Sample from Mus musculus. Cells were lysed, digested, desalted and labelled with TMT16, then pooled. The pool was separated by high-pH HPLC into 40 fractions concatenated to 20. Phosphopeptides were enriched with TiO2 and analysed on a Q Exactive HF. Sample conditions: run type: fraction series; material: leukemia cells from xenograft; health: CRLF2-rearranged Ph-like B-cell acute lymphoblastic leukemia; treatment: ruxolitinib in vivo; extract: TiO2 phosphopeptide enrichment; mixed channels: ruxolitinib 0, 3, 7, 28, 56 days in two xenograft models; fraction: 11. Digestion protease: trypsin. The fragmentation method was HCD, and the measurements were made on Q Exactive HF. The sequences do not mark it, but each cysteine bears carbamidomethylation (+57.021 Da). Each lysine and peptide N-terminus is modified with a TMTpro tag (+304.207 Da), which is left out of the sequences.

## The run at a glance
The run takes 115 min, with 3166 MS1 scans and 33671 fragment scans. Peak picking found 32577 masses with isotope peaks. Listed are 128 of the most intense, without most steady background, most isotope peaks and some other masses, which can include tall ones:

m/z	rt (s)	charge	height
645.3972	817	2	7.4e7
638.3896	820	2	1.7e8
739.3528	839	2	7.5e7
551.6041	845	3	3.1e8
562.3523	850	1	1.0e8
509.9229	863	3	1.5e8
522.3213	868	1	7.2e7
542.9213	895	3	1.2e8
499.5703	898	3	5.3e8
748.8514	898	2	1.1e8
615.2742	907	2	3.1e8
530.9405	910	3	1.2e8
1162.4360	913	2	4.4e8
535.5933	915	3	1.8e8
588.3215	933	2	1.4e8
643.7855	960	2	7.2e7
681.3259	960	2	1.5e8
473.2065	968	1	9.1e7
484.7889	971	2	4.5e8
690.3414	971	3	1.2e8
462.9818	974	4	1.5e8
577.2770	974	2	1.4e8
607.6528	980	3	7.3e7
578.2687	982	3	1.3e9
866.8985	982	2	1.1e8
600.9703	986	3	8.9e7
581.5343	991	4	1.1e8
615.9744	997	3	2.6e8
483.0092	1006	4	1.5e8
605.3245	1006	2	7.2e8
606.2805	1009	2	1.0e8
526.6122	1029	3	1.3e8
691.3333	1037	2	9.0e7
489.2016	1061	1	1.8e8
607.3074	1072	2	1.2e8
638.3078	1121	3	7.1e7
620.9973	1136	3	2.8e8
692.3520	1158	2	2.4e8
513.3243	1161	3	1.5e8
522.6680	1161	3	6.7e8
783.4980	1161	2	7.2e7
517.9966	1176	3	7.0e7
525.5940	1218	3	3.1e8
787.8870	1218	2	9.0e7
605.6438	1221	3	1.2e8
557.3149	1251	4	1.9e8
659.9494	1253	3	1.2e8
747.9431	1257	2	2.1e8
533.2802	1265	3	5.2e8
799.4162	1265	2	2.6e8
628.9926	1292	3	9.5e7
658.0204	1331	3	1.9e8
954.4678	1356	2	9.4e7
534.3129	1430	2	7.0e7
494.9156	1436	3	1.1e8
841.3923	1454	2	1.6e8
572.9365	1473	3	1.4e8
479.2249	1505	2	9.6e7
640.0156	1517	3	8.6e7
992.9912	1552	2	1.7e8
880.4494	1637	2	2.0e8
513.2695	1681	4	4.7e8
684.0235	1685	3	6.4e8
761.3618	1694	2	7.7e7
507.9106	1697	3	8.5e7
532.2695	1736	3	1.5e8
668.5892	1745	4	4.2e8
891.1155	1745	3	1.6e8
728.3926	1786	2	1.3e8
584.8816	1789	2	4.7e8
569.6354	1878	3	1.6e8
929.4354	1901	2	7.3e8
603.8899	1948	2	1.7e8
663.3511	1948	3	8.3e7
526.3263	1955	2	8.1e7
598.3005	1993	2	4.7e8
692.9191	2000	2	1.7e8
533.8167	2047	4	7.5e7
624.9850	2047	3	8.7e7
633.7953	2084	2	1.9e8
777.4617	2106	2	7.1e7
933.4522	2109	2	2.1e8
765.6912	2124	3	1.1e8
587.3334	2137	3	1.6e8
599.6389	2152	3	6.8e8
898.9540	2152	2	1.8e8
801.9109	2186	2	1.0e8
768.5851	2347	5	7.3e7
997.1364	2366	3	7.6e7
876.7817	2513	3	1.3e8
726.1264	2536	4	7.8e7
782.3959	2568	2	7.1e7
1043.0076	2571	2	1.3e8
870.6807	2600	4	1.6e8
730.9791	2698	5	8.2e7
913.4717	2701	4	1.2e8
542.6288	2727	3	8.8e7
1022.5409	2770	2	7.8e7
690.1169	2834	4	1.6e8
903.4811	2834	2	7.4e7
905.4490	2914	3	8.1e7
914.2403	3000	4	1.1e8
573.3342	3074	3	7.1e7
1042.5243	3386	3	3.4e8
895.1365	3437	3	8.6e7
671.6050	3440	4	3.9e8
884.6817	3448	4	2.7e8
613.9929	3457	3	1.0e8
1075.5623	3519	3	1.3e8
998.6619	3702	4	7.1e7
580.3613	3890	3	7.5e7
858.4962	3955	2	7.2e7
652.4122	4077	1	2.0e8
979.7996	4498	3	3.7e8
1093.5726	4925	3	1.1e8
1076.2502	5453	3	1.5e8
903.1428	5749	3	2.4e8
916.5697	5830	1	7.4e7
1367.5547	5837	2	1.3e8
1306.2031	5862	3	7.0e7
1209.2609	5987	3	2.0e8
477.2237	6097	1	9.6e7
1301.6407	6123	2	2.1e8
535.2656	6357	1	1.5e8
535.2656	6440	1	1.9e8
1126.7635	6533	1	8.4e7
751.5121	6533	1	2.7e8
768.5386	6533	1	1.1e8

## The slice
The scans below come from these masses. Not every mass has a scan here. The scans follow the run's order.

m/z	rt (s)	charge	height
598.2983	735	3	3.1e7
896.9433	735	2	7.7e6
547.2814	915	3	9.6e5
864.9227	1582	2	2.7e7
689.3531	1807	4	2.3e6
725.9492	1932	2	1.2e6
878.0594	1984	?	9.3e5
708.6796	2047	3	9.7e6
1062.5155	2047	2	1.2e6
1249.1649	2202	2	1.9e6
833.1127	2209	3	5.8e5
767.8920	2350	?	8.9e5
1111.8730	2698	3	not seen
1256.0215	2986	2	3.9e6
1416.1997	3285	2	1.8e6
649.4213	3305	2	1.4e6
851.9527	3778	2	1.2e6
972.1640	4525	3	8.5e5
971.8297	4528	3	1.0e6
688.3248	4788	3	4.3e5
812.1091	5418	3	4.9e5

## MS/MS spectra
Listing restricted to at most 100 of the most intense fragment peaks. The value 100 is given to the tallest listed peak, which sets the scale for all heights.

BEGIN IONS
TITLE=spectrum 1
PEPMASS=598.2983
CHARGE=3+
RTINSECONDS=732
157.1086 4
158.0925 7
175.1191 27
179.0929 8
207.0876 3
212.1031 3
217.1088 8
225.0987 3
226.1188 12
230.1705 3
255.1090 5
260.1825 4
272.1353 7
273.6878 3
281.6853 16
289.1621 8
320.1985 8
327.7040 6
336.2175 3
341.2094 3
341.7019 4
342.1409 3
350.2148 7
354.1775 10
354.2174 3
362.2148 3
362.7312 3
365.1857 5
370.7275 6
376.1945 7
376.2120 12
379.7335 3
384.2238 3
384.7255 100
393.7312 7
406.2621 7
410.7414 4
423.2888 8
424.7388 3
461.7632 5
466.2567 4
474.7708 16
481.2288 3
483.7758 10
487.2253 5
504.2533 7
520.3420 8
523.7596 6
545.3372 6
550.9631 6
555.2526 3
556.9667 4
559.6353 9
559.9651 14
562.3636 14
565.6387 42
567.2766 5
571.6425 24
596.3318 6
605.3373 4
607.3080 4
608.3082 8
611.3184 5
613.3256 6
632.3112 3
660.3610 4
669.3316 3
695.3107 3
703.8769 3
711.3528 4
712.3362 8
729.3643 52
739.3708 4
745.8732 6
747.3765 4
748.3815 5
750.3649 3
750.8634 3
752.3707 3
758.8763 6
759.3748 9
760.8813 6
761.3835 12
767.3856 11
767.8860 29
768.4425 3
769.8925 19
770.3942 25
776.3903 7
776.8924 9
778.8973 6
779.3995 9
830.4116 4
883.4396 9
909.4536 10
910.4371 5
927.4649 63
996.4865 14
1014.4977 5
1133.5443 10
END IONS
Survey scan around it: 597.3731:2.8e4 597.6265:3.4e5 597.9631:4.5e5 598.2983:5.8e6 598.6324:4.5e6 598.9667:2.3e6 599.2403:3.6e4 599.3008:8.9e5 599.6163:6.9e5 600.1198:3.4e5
Interpretation: TRHS(+79.97)PTPQQSNR
Match probability: 0.99
Assigned peaks: y1 175.1191 | y2 289.1621 | y3 376.1945 | y4 504.2533 | y5 632.3112 | y6 729.3643 | y6++ 365.1857 | y7 830.4116 | y8 927.4649 | b1 406.2621 | b2 562.3636 | b2++ 281.6853 | b3++ 350.2148 | y1-H2O 157.1086 | y1-NH3 158.0925 | y2-NH3 272.1353 | y4-NH3 487.2253 | y6-H2O 711.3528 | y6-NH3 712.3362 | y8-H2O 909.4536 | y8-NH3 910.4371 | y9-H3PO4 996.4865 | y10-H3PO4 1133.5443 | y10-H3PO4++ 567.2766 | b2-NH3 545.3372 | b3-H2O++ 341.2094 | b3-NH3++ 341.7019 | b4-H3PO4 768.4425 | b4-H3PO4++ 384.7255 | b6-H3PO4++ 483.7758 | b6-H2O++ 523.7596 | b8-H3PO4++ 596.3318 | b9-H3PO4++ 660.3610 | b10-H3PO4++ 703.8769 | parent-H3PO4+++ 565.6387 | internal PQ 226.1188 | internal PQQ 354.1775 | internal PQQSN 555.2526

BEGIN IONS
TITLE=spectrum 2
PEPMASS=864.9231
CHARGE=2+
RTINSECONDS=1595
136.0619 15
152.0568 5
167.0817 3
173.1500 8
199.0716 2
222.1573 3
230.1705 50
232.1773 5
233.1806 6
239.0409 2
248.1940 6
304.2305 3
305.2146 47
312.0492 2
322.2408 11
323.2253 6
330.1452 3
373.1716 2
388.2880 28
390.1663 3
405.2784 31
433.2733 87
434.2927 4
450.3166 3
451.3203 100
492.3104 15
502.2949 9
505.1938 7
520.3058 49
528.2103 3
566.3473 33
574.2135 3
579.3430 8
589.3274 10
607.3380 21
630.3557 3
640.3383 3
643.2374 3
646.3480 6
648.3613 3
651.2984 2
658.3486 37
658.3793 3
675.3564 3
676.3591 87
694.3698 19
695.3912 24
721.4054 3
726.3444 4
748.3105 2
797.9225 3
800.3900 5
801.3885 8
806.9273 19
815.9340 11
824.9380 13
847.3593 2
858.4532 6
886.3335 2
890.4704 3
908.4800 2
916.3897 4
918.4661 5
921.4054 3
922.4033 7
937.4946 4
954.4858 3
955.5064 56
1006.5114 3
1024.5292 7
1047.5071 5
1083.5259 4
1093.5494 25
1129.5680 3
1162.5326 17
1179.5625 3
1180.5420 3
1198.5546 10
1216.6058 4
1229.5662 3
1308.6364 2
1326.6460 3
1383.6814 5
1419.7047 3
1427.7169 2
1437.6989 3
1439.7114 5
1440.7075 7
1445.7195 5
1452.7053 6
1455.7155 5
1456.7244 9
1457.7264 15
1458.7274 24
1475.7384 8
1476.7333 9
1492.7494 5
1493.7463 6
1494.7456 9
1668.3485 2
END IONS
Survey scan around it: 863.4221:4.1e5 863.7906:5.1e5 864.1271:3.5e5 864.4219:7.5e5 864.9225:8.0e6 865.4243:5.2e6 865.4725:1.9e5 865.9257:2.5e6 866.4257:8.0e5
Interpretation: QSSS(+79.97)PYEDK
Match probability: 0.99
Assigned peaks: y1 451.3203 | y2 566.3473 | y3 695.3912 | y4 858.4532 | y5 955.5064 | b1 433.2733 | b2 520.3058 | b3 607.3380 | y1-NH3 434.2927 | y5-H2O 937.4946 | y6-H3PO4 1024.5292 | b2-H2O 502.2949 | b3-H2O 589.3274 | b4-H3PO4 676.3591 | b8-H3PO4 1180.5420 | a1 405.2784 | a2 492.3104 | a3 579.3430 | parent-H3PO4++ 815.9340 | internal PYE 390.1663 | internal PYED 505.1938 | intact tag 305.2146

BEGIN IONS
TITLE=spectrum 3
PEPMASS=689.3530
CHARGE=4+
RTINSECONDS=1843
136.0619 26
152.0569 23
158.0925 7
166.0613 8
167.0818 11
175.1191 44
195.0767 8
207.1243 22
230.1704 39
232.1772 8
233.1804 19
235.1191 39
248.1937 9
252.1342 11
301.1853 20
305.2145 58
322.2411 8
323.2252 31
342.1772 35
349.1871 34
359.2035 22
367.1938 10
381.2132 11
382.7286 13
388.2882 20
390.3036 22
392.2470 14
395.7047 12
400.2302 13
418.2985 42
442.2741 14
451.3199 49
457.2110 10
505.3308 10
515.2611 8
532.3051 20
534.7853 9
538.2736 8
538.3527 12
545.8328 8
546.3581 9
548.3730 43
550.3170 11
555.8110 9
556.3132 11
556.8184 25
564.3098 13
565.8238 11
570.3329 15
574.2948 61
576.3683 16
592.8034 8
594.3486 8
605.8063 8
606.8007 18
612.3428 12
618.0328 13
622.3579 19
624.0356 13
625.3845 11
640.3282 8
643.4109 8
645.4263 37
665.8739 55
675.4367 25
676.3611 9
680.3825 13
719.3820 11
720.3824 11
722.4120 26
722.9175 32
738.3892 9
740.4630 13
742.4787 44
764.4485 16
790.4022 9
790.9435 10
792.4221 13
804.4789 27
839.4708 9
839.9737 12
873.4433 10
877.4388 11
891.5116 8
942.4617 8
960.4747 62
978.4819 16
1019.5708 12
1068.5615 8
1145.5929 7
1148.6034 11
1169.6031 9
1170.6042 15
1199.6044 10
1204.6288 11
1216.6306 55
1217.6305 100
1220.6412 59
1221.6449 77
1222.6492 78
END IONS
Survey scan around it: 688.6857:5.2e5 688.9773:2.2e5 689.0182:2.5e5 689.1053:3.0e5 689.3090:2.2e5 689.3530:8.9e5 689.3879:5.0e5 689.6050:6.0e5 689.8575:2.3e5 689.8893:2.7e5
Interpretation: SGTGS(+79.97)GGSTPHISGPGPGRPSSK with an M+1 precursor
Match probability: 0.75
Other contenders: SGT(+79.97)GSGGSTPHISGPGPGRPSSK with an M+1 precursor, 0.15
The peaks do not settle the modification site.
Assigned peaks for the leading candidate: y1 451.3199 | y2 538.3527 | y3 625.3845 | y10++ 622.3579 | y11++ 665.8739 | y12++ 722.4120 | y13++ 790.9435 | y14++ 839.4708 | b1 392.2470 | b3 550.3170 | b3-H2O 532.3051 | b5-H3PO4 676.3611 | b7-H3PO4 790.4022 | b8-H3PO4 877.4388 | b9-H3PO4 978.4819 | b11-H3PO4++ 606.8007 | intact tag 305.2145 | y12++ isotope 722.9175 | y14++ isotope 839.9737

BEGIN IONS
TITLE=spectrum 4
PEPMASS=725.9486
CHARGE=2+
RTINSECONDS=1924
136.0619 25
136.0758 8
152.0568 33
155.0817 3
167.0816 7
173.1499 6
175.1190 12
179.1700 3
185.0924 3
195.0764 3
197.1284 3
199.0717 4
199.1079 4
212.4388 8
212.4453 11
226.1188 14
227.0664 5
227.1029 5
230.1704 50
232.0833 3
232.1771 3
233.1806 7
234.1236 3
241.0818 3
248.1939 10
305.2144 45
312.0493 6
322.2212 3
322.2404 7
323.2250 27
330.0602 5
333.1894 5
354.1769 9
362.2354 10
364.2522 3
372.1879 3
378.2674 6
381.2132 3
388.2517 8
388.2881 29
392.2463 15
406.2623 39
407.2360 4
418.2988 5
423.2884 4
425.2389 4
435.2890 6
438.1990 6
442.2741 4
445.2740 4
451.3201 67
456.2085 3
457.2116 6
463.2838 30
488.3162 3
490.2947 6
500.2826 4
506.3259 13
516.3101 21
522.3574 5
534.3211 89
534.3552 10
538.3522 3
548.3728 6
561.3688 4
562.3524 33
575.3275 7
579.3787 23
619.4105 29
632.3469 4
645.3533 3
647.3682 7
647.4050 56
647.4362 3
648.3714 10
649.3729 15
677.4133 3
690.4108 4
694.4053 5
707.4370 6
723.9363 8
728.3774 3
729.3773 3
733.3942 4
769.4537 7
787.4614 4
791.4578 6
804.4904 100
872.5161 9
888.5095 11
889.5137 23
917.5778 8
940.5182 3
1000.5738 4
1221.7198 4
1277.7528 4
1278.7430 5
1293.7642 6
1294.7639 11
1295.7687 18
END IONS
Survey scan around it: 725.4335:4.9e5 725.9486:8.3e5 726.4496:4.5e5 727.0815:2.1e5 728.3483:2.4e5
Interpretation: TQLPQQK
Match probability: 0.99
Assigned peaks: y1 451.3201 | y2 579.3787 | y3 707.4370 | y4 804.4904 | y5 917.5778 | b1 406.2623 | b2 534.3211 | b3 647.4050 | b5 872.5161 | b6 1000.5738 | y2-H2O 561.3688 | y2-NH3 562.3524 | y3-NH3 690.4108 | y4-NH3 787.4614 | b2-H2O 516.3101 | a1 378.2674 | a2 506.3259 | a3 619.4105 | internal PQ 226.1188 | internal PQQ 354.1769 | intact tag 305.2144

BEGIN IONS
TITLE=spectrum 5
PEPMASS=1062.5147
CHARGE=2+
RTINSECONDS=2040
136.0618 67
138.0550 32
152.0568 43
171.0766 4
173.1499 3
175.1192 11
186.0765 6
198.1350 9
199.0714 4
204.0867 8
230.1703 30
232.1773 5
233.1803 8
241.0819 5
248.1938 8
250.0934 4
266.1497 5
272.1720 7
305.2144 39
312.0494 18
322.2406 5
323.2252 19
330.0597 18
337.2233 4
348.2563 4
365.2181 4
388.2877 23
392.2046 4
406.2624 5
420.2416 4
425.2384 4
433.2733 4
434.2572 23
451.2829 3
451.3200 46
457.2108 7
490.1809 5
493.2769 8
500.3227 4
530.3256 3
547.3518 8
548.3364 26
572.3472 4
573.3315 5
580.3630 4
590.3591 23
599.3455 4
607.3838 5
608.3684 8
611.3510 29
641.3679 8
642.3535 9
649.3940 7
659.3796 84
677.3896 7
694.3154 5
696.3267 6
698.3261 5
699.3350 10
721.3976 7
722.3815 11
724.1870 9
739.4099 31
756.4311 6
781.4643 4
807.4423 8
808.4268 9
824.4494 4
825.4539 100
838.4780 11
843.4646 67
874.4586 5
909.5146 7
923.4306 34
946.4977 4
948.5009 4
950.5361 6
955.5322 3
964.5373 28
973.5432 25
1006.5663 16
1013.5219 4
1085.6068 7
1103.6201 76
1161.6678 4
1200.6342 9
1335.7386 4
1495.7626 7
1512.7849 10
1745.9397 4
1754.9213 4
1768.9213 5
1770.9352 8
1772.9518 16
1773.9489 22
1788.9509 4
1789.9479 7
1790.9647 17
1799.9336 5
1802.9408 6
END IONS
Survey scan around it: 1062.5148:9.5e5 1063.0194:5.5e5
Interpretation: ERS(+79.97)PS(+79.97)PPAVQCK
Match probability: 0.99
Assigned peaks: y1 451.3200 | y2 611.3510 | y3 739.4099 | y4 838.4780 | y5 909.5146 | y6 1006.5663 | y7 1103.6201 | b1 434.2572 | b2 590.3591 | y3-H2O 721.3976 | y3-NH3 722.3815 | b2-H2O 572.3472 | b2-NH3 573.3315 | b3-H3PO4 659.3796 | b4-H3PO4 756.4311 | b5-H3PO4 923.4306 | a1 406.2624 | parent-H3PO4++ 1013.5219 | internal PPA 266.1497 | internal PPAV 365.2181 | internal PPAVQ 493.2769 | intact tag 305.2144

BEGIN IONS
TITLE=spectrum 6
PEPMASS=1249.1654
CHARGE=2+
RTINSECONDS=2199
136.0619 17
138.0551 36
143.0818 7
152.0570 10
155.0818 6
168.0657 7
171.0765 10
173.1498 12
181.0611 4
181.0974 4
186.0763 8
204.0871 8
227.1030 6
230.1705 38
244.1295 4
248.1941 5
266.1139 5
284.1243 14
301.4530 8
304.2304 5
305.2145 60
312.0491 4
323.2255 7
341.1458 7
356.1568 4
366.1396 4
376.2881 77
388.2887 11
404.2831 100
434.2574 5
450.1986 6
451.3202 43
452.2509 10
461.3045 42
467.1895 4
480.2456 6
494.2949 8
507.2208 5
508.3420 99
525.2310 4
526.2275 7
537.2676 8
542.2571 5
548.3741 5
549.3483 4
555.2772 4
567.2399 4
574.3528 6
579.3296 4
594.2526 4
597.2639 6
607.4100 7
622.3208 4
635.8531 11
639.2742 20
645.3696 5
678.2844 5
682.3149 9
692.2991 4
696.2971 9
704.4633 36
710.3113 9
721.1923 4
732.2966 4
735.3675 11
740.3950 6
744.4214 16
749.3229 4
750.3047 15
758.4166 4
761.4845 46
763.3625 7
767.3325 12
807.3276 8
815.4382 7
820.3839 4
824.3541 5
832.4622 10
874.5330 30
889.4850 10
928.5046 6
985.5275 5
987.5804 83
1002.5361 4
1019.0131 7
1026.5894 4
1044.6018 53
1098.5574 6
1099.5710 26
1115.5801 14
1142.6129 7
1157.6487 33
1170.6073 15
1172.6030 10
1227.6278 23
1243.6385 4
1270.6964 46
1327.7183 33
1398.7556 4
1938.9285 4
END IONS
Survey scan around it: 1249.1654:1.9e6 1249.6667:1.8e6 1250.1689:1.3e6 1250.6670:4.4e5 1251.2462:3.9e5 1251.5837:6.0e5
Interpretation: VGP(+15.99)P(+15.99)GPSGNAGP(+15.99)P(+15.99)GP(+15.99)P(+15.99)GPVGK
Match probability: 0.75
Other contenders: none of these, 0.25
Assigned peaks: y1 451.3202 | y2 508.3420 | y3 607.4100 | y4 704.4633 | y5 761.4845 | y6 874.5330 | y7 987.5804 | y8 1044.6018 | y9 1157.6487 | y10 1270.6964 | y10++ 635.8531 | y11 1327.7183 | y12 1398.7556 | y19++ 1019.0131 | b1 404.2831 | b2 461.3045 | b3 574.3528 | b5 744.4214 | b7 928.5046 | b8 985.5275 | b9 1099.5710 | b10 1170.6073 | b11 1227.6278 | a1 376.2881 | a10 1142.6129 | internal GP(+15.99)-CO 143.0818 | internal GP 155.0818 | internal GP(+15.99) 171.0765 | internal P(+15.99)P(+15.99) 227.1030 | internal GP(+15.99)P(+15.99) 284.1243 | internal GP(+15.99)P(+15.99)G 341.1458 | internal PSGN 356.1568 | internal P(+15.99)P(+15.99)GPV 480.2456 | internal P(+15.99)P(+15.99)GPSG 525.2310 | internal P(+15.99)GPSGN 526.2275 | internal P(+15.99)P(+15.99)GPVG 537.2676 | internal P(+15.99)P(+15.99)GP(+15.99)P(+15.99)G 567.2399 | intact tag 305.2145

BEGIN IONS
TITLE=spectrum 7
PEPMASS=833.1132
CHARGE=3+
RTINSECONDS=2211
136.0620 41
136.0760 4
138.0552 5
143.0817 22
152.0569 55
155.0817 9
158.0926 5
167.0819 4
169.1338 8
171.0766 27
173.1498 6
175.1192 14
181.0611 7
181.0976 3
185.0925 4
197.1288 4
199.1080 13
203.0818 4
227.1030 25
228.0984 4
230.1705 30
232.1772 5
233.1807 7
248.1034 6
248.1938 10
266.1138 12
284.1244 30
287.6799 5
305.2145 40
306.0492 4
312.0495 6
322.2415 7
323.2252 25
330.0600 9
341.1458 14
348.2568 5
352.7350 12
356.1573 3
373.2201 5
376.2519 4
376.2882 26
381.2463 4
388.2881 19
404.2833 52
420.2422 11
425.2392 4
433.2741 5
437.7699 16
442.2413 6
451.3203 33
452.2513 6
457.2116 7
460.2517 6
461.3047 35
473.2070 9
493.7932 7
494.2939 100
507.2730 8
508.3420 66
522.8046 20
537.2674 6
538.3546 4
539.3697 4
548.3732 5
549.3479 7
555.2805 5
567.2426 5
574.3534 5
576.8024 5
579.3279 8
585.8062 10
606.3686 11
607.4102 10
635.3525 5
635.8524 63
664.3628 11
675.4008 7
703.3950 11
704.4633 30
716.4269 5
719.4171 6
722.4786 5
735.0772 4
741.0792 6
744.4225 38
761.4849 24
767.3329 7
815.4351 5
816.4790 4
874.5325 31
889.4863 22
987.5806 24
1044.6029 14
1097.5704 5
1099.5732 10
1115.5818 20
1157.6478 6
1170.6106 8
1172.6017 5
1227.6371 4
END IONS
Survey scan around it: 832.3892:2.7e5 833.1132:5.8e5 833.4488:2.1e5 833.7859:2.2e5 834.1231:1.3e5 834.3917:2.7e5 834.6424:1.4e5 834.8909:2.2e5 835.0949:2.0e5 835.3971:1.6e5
Interpretation: VGP(+15.99)P(+15.99)GPSGNAGP(+15.99)P(+15.99)GP(+15.99)P(+15.99)GPVGK
Match probability: 0.75
Other contenders: none of these, 0.25
Assigned peaks: y1 451.3203 | y2 508.3420 | y3 607.4102 | y4 704.4633 | y4++ 352.7350 | y5 761.4849 | y5++ 381.2463 | y6 874.5325 | y6++ 437.7699 | y7 987.5806 | y7++ 494.2939 | y8 1044.6029 | y8++ 522.8046 | y9 1157.6478 | y9++ 579.3279 | y10++ 635.8524 | y11++ 664.3628 | b1 404.2833 | b2 461.3047 | b3 574.3534 | b5 744.4225 | b9 1099.5732 | b10 1170.6106 | b11 1227.6371 | a1 376.2882 | a5 716.4269 | internal GP(+15.99)-CO 143.0817 | internal GP 155.0817 | internal PS-H2O 167.0819 | internal PV-CO 169.1338 | internal GP(+15.99) 171.0766 | internal PS 185.0925 | internal PV 197.1288 | internal P(+15.99)P(+15.99)-CO 199.1080 | internal P(+15.99)P(+15.99) 227.1030 | internal GP(+15.99)P(+15.99) 284.1244 | internal GP(+15.99)P(+15.99)G 341.1458 | internal PSGN 356.1573 | internal P(+15.99)P(+15.99)GPVG 537.2674 | internal P(+15.99)P(+15.99)GP(+15.99)P(+15.99)G 567.2426 | intact tag 305.2145

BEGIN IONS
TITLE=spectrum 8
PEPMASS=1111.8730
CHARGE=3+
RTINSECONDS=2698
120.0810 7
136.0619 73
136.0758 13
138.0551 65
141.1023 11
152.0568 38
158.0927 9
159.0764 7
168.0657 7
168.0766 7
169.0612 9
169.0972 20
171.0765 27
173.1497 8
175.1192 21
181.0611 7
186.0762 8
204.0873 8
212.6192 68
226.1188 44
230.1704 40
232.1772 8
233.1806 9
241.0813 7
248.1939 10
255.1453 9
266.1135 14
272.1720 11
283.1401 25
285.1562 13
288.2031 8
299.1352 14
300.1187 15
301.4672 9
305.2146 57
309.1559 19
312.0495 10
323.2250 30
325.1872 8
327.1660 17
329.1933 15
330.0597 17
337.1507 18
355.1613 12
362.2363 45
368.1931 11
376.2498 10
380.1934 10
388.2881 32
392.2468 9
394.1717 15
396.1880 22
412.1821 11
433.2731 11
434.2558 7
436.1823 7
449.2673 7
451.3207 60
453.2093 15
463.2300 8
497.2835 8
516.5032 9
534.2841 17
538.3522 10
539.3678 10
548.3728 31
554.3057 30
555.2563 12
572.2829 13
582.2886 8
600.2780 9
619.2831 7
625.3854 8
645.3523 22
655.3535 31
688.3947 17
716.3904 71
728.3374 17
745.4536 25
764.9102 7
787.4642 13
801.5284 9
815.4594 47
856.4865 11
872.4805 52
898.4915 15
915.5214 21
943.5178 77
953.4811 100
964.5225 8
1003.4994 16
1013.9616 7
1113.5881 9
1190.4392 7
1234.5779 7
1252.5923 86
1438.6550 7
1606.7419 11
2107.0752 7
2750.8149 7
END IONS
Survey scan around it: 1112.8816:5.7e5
Interpretation: GP(+15.99)P(+15.99)GAVGAP(+15.99)GPQGFQGPAGEP(+15.99)GEP(+15.99)GQTGPAGPR
Match probability: 0.75
Other contenders: none of these, 0.25
Assigned peaks: y1 175.1192 | y2 272.1720 | y3 329.1933 | y5 497.2835 | y6 554.3057 | y7 655.3535 | y10 953.4811 | y13 1252.5923 | y15 1438.6550 | y17 1606.7419 | b1 362.2363 | b4 645.3523 | b5 716.3904 | b6 815.4594 | b7 872.4805 | b8 943.5178 | b10 1113.5881 | y1-NH3 158.0927 | y2-NH3 255.1453 | y13-H2O 1234.5779 | a5 688.3947 | a6 787.4642 | a8 915.5214 | internal GPA 226.1188 | internal GPQ 283.1401 | internal GAVG 285.1562 | internal P(+15.99)GQ 299.1352 | internal GEP(+15.99) 300.1187 | internal TGPA 327.1660 | internal P(+15.99)P(+15.99)GA 355.1613 | internal P(+15.99)GPQ 396.1880 | internal P(+15.99)GPQG 453.2093 | internal P(+15.99)GPQGF 600.2780 | immonium F 120.0810 | intact tag 305.2146

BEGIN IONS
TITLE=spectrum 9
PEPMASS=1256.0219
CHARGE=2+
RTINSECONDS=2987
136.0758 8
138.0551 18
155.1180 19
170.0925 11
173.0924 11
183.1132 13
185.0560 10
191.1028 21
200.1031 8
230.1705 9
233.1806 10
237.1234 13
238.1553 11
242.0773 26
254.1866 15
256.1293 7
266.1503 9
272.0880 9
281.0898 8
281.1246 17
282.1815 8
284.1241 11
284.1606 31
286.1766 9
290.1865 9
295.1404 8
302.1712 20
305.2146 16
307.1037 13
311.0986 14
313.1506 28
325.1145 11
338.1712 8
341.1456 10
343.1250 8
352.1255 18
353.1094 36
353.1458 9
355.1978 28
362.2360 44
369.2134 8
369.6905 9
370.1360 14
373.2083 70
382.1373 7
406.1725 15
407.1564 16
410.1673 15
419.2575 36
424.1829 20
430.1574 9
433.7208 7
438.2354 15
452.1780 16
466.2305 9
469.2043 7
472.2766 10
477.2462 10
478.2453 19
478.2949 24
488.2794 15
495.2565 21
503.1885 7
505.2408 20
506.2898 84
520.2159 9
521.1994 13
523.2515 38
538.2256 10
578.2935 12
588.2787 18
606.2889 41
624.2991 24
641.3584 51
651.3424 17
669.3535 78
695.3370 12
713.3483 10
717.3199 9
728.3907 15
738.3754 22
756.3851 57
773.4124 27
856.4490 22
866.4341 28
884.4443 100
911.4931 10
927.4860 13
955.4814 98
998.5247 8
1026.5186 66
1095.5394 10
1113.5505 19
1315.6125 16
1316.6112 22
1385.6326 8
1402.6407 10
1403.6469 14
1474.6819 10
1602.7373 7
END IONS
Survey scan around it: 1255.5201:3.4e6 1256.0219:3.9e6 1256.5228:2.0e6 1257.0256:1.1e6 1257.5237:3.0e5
Interpretation: no reliable match

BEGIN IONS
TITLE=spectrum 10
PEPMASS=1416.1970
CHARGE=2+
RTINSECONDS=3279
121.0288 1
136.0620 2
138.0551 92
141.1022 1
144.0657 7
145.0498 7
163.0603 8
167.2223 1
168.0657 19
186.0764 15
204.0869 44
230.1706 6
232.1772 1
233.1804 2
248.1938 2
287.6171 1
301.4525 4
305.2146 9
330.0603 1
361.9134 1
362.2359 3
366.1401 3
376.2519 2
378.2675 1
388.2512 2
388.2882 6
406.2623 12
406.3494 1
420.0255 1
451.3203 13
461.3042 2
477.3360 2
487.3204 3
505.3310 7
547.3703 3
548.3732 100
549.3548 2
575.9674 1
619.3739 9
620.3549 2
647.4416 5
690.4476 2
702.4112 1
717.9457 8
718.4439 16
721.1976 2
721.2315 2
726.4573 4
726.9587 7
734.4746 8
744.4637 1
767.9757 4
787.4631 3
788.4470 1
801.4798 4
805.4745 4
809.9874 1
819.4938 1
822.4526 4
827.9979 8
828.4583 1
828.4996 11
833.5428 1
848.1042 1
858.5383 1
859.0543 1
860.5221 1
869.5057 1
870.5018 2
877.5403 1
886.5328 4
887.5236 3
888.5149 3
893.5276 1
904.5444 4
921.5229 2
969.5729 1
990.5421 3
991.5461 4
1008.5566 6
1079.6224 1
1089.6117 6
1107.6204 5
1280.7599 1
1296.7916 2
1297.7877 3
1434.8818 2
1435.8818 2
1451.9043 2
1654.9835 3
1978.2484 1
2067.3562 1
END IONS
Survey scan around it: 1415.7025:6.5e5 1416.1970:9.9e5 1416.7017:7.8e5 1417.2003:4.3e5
Interpretation: TVN(+1378.48)VSVPK with an M+1 precursor
Match probability: 0.90
Assigned peaks: y1 451.3203 | y2 548.3732 | y3 647.4416 | y4 734.4746 | y5 833.5428 | b1 406.2623 | b2 505.3310 | b3 619.3739 | b4 718.4439 | b5 805.4745 | b6 904.5444 | b2-H2O 487.3204 | b5-H2O 787.4631 | b5-NH3 788.4470 | b6-H2O 886.5328 | b6-NH3 887.5236 | a1 378.2675 | a2 477.3360 | a4 690.4476 | oxonium HexNAc fragment 138.0551 | oxonium HexNAc fragment 144.0657 | oxonium HexNAc-2H2O 168.0657 | oxonium HexNAc-H2O 186.0764 | oxonium HexNAc 204.0869 | oxonium HexHexNAc 366.1401 | Y0++ 726.4573 | Y1++ 827.9979 | Y0 1451.9043 | Y1 1654.9835 | intact tag 305.2146 | Y0++ isotope 726.9587 | Y1++ isotope 828.4996

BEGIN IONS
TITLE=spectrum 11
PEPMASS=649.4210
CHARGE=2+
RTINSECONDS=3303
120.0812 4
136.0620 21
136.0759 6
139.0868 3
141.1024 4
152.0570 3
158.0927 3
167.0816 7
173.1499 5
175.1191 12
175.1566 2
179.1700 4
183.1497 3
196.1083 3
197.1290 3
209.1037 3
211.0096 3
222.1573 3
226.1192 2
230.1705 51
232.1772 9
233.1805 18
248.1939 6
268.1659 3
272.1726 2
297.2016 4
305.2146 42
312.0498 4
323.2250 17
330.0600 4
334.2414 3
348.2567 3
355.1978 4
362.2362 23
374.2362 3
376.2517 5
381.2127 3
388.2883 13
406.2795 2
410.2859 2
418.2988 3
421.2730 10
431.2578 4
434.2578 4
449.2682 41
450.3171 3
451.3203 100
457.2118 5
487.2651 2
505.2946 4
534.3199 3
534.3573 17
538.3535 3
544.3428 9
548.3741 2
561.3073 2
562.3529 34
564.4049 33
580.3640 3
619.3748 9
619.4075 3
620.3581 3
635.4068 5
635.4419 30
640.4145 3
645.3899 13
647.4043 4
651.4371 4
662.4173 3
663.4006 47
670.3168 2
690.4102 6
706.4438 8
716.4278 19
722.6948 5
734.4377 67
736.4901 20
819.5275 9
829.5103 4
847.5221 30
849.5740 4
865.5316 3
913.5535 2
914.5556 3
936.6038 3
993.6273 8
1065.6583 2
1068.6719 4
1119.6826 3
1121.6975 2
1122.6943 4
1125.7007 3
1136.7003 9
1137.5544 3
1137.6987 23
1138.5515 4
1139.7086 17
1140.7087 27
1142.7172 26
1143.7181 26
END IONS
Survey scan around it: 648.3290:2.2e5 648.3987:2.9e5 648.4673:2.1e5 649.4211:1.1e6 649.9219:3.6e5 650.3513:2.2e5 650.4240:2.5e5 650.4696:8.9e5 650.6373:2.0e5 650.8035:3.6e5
Interpretation: GSLTAIK
Match probability: 0.98
Assigned peaks: y1 451.3203 | y2 564.4049 | y3 635.4419 | y4 736.4901 | y5 849.5740 | y6 936.6038 | b1 362.2362 | b2 449.2682 | b3 562.3529 | b4 663.4006 | b5 734.4377 | b6 847.5221 | b2-H2O 431.2578 | b3-H2O 544.3428 | b4-H2O 645.3899 | b5-H2O 716.4278 | b6-H2O 829.5103 | a1 334.2414 | a2 421.2730 | a3 534.3573 | a4 635.4068 | a5 706.4438 | a6 819.5275 | parent-H2O++ 640.4145 | intact tag 305.2146

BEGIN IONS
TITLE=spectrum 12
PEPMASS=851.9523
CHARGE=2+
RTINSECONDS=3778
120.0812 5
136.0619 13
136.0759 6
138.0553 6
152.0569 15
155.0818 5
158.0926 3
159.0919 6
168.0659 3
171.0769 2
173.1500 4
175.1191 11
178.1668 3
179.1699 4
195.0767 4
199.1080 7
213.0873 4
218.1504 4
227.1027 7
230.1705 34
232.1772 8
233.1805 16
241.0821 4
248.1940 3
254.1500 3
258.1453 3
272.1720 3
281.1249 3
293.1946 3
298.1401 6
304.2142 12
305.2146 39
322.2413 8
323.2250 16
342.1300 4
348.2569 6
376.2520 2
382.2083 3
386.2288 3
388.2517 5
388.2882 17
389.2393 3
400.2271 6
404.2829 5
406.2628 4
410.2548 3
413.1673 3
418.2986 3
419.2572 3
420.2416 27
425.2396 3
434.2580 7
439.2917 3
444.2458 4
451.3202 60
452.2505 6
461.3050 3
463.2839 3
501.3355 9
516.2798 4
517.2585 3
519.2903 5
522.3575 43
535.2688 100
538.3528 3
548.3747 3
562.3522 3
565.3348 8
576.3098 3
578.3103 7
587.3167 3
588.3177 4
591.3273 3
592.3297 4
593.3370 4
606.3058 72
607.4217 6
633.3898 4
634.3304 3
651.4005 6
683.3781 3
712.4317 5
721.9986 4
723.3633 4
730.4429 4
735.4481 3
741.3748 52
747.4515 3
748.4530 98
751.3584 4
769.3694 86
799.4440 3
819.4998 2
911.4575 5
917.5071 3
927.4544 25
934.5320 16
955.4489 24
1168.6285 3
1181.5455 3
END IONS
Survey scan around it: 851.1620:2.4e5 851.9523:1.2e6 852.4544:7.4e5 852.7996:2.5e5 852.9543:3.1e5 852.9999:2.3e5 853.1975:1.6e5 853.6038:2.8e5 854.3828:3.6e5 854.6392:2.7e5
Interpretation: DDAYWPEAK
Match probability: 0.99
Assigned peaks: y1 451.3202 | y2 522.3575 | y3 651.4005 | y4 748.4530 | y5 934.5320 | y7 1168.6285 | b1 420.2416 | b2 535.2688 | b3 606.3058 | b4 769.3694 | b5 955.4489 | b7 1181.5455 | y3-H2O 633.3898 | y4-H2O 730.4429 | y5-NH3 917.5071 | y7-NH3++ 576.3098 | b2-H2O 517.2585 | b4-H2O 751.3584 | a3 578.3103 | a4 741.3748 | a5 927.4544 | internal PE-CO 199.1080 | internal PE 227.1027 | internal PEA 298.1401 | immonium Y 136.0759 | immonium W 159.0919 | intact tag 305.2146

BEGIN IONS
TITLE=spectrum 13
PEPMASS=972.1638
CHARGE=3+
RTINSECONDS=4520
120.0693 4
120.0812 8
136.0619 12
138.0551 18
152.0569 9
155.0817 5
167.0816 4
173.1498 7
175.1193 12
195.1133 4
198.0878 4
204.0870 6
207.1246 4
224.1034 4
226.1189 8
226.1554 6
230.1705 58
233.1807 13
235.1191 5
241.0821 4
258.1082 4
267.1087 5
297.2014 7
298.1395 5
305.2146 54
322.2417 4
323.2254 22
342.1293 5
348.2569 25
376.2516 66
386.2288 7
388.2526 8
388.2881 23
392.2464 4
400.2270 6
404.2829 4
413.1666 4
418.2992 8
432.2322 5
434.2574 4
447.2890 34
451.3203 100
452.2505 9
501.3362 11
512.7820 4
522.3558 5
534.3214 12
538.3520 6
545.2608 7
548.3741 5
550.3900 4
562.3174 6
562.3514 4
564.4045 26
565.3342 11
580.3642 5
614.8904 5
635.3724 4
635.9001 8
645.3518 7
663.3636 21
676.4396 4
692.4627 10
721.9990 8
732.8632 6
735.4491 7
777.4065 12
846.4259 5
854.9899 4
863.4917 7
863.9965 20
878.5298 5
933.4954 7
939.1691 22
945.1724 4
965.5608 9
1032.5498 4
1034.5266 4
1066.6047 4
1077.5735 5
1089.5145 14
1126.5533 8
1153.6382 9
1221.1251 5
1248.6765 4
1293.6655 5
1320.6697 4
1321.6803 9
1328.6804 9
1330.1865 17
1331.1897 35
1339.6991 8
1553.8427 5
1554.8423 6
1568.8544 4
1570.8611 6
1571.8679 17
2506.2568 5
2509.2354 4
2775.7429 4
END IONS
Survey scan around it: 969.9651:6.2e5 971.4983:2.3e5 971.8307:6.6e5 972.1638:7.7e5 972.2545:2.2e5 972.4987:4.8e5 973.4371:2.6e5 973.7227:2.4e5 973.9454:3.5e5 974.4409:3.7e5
Interpretation: AASENS(+79.97)QDAFRVVSTSGEQLK with an M+2 precursor
Match probability: 0.99
Assigned peaks: y1 451.3203 | y2 564.4045 | y3 692.4627 | y5 878.5298 | y6 965.5608 | y7 1066.6047 | y8 1153.6382 | y13++ 863.4917 | b1 376.2516 | b2 447.2890 | b3 534.3214 | b4 663.3636 | b5 777.4065 | y13-NH3++ 854.9899 | b4-H2O 645.3518 | b6-H3PO4 846.4259 | b8-H3PO4 1089.5145 | a1 348.2569 | a4 635.3724 | immonium F 120.0812 | intact tag 305.2146 | y13++ isotope 863.9965

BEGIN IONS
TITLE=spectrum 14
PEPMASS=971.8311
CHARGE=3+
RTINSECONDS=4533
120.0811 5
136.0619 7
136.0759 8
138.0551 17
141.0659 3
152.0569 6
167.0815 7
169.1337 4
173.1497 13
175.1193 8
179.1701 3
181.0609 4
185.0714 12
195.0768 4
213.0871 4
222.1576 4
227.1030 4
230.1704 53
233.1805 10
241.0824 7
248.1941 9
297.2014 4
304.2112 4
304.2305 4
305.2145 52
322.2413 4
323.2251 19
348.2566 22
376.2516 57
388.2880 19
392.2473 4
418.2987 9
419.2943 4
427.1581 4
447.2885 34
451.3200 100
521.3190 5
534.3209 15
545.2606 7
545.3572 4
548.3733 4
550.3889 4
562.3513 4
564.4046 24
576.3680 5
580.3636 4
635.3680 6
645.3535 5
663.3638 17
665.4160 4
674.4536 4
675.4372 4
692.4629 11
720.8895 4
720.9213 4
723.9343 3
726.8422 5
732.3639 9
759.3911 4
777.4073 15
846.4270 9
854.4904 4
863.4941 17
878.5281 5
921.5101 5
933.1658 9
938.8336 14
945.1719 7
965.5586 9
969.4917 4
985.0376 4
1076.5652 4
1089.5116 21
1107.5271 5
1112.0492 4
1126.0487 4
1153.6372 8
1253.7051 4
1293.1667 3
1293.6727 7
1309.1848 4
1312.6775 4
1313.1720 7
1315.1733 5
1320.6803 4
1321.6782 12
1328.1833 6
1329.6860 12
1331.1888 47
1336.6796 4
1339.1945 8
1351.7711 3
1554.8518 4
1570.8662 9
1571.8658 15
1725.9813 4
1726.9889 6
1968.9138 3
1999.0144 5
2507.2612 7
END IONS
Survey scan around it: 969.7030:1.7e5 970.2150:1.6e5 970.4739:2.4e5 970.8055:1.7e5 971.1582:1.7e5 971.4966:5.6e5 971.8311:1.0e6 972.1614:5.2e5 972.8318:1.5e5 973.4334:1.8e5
Interpretation: AASENS(+79.97)QDAFRVVSTSGEQLK with an M+1 precursor
Match probability: 0.99
Assigned peaks: y1 451.3200 | y2 564.4046 | y3 692.4629 | y5 878.5281 | y6 965.5586 | y8 1153.6372 | y10 1351.7711 | y13 1725.9813 | y13++ 863.4941 | y15++ 985.0376 | b1 376.2516 | b2 447.2885 | b3 534.3209 | b4 663.3638 | b5 777.4073 | y3-H2O 674.4536 | y3-NH3 675.4372 | y13-H2O++ 854.4904 | y17-H3PO4++ 1076.5652 | b4-H2O 645.3535 | b5-H2O 759.3911 | b6-H3PO4 846.4270 | b8-H3PO4 1089.5116 | b11-H3PO4++ 732.3639 | b19-H3PO4++ 1126.0487 | a1 348.2566 | a2 419.2943 | a4 635.3680 | parent-H3PO4+++ 938.8336 | immonium F 120.0811 | intact tag 305.2145 | y13 isotope 1726.9889

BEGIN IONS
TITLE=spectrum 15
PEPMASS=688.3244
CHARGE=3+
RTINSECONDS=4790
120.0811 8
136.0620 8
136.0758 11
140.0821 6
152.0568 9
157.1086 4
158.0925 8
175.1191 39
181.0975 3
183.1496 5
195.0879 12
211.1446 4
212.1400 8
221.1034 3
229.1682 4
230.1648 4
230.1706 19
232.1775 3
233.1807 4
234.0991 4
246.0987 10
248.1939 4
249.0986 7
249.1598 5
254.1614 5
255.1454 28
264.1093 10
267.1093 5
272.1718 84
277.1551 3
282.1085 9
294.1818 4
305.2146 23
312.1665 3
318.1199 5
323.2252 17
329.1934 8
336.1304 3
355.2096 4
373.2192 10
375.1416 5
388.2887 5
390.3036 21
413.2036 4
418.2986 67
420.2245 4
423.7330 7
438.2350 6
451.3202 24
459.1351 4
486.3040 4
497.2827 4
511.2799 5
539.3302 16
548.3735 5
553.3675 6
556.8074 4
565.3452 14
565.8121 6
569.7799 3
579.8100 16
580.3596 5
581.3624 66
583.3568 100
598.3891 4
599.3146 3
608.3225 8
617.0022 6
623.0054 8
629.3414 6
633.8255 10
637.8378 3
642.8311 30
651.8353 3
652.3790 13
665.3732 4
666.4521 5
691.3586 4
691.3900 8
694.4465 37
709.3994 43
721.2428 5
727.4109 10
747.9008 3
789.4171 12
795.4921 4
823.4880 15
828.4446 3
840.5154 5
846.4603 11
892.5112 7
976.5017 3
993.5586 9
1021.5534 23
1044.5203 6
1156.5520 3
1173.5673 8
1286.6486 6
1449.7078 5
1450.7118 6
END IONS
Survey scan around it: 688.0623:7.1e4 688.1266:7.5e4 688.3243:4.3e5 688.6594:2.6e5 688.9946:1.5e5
Interpretation: IYLES(+79.97)EHGS(+79.97)PLTPR
Match probability: 0.98
Assigned peaks: y1 175.1191 | y2 272.1718 | y3 373.2192 | y4 486.3040 | y5 583.3568 | b1 418.2986 | b2 581.3624 | b3 694.4465 | b4 823.4880 | y1-H2O 157.1086 | y1-NH3 158.0925 | y2-H2O 254.1614 | y2-NH3 255.1454 | y3-H2O 355.2096 | y5-H2O 565.3452 | y6-H3PO4 652.3790 | y7-H3PO4 709.3994 | y8-H3PO4 846.4603 | y8-H3PO4++ 423.7330 | b5-H3PO4 892.5112 | b6-H3PO4 1021.5534 | b7-H3PO4++ 579.8100 | b8-H3PO4++ 608.3225 | a1 390.3036 | a2 553.3675 | a3 666.4521 | a4 795.4921 | internal PL-CO 183.1496 | internal HG 195.0879 | internal PL 211.1446 | internal EH-H2O 249.0986 | internal YL-CO 249.1598 | internal EH 267.1093 | internal YL 277.1551 | immonium Y 136.0758 | intact tag 305.2146

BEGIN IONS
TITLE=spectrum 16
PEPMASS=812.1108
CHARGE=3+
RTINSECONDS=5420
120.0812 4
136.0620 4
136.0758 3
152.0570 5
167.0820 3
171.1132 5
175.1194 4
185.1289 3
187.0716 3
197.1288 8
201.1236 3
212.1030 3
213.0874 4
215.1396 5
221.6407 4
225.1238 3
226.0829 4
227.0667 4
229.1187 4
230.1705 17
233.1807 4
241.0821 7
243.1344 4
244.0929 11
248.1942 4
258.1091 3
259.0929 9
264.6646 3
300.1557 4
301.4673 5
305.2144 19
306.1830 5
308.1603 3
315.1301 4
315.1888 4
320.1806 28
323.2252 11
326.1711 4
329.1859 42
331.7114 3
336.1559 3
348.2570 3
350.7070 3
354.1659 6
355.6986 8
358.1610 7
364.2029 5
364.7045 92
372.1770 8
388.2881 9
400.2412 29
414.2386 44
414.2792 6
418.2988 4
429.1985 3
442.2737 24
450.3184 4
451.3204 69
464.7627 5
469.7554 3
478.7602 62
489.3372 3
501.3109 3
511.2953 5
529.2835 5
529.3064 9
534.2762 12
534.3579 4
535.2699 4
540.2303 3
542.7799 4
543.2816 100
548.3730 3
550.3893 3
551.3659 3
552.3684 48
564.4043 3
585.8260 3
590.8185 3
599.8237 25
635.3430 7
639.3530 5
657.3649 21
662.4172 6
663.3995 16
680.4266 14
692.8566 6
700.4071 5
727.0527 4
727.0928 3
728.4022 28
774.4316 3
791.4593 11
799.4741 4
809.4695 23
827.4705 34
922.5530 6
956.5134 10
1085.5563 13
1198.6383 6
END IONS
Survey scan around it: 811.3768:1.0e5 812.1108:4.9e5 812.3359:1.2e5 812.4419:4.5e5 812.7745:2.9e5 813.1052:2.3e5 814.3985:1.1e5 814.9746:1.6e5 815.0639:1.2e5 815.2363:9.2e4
Interpretation: HSQAVEELADQLEQTK
Match probability: 0.99
Assigned peaks: y1 451.3204 | y2 552.3684 | y3 680.4266 | y4 809.4695 | y5 922.5530 | b1 442.2737 | b1++ 221.6407 | b2 529.3064 | b3 657.3649 | b3++ 329.1859 | b4 728.4022 | b4++ 364.7045 | b5 827.4705 | b5++ 414.2386 | b6 956.5134 | b6++ 478.7602 | b7 1085.5563 | b7++ 543.2816 | b8 1198.6383 | b8++ 599.8237 | b9++ 635.3430 | b10++ 692.8566 | y2-H2O 534.3579 | y3-H2O 662.4172 | y3-NH3 663.3995 | y3-H2O++ 331.7114 | y4-H2O 791.4593 | b2-H2O 511.2953 | b3-H2O 639.3530 | b3-H2O++ 320.1806 | b4-H2O++ 355.6986 | b6-H2O++ 469.7554 | b7-H2O++ 534.2762 | b8-H2O++ 590.8185 | a1 414.2792 | a2 501.3109 | a4 700.4071 | a5 799.4741 | internal AV 171.1132 | internal LA 185.1289 | internal AD 187.0716 | internal VE-CO 201.1236 | internal EL-CO 215.1396 | internal EL-H2O 225.1238 | internal VE 229.1187 | internal EE-H2O 241.0821 | internal EL 243.1344 | internal DQ 244.0929 | internal EQ 258.1091 | internal EE 259.0929 | internal AVE 300.1557 | internal ADQ 315.1301 | internal EEL-H2O 354.1659 | internal VEE 358.1610 | internal EEL 372.1770 | internal AVEE 429.1985 | intact tag 305.2144

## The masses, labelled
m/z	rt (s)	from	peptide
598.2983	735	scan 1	TRHS(+79.97)PTPQQSNR
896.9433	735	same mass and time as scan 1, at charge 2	TRHS(+79.97)PTPQQSNR
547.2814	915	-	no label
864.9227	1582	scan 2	QSSS(+79.97)PYEDK
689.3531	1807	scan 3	SGTGS(+79.97)GGSTPHISGPGPGRPSSK with an M+1 precursor (site uncertain)
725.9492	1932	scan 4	TQLPQQK
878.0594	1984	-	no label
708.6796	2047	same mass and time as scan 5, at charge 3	ERS(+79.97)PS(+79.97)PPAVQCK
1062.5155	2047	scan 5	ERS(+79.97)PS(+79.97)PPAVQCK
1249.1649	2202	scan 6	VGP(+15.99)P(+15.99)GPSGNAGP(+15.99)P(+15.99)GP(+15.99)P(+15.99)GPVGK (uncertain)
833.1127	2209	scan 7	VGP(+15.99)P(+15.99)GPSGNAGP(+15.99)P(+15.99)GP(+15.99)P(+15.99)GPVGK (uncertain)
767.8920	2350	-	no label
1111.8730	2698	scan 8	GP(+15.99)P(+15.99)GAVGAP(+15.99)GPQGFQGPAGEP(+15.99)GEP(+15.99)GQTGPAGPR (uncertain)
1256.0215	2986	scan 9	no label
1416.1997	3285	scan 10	TVN(+1378.48)VSVPK with an M+1 precursor
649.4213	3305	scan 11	GSLTAIK
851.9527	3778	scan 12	DDAYWPEAK
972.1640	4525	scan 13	AASENS(+79.97)QDAFRVVSTSGEQLK with an M+2 precursor
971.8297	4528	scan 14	AASENS(+79.97)QDAFRVVSTSGEQLK with an M+1 precursor
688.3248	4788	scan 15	IYLES(+79.97)EHGS(+79.97)PLTPR
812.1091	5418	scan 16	HSQAVEELADQLEQTK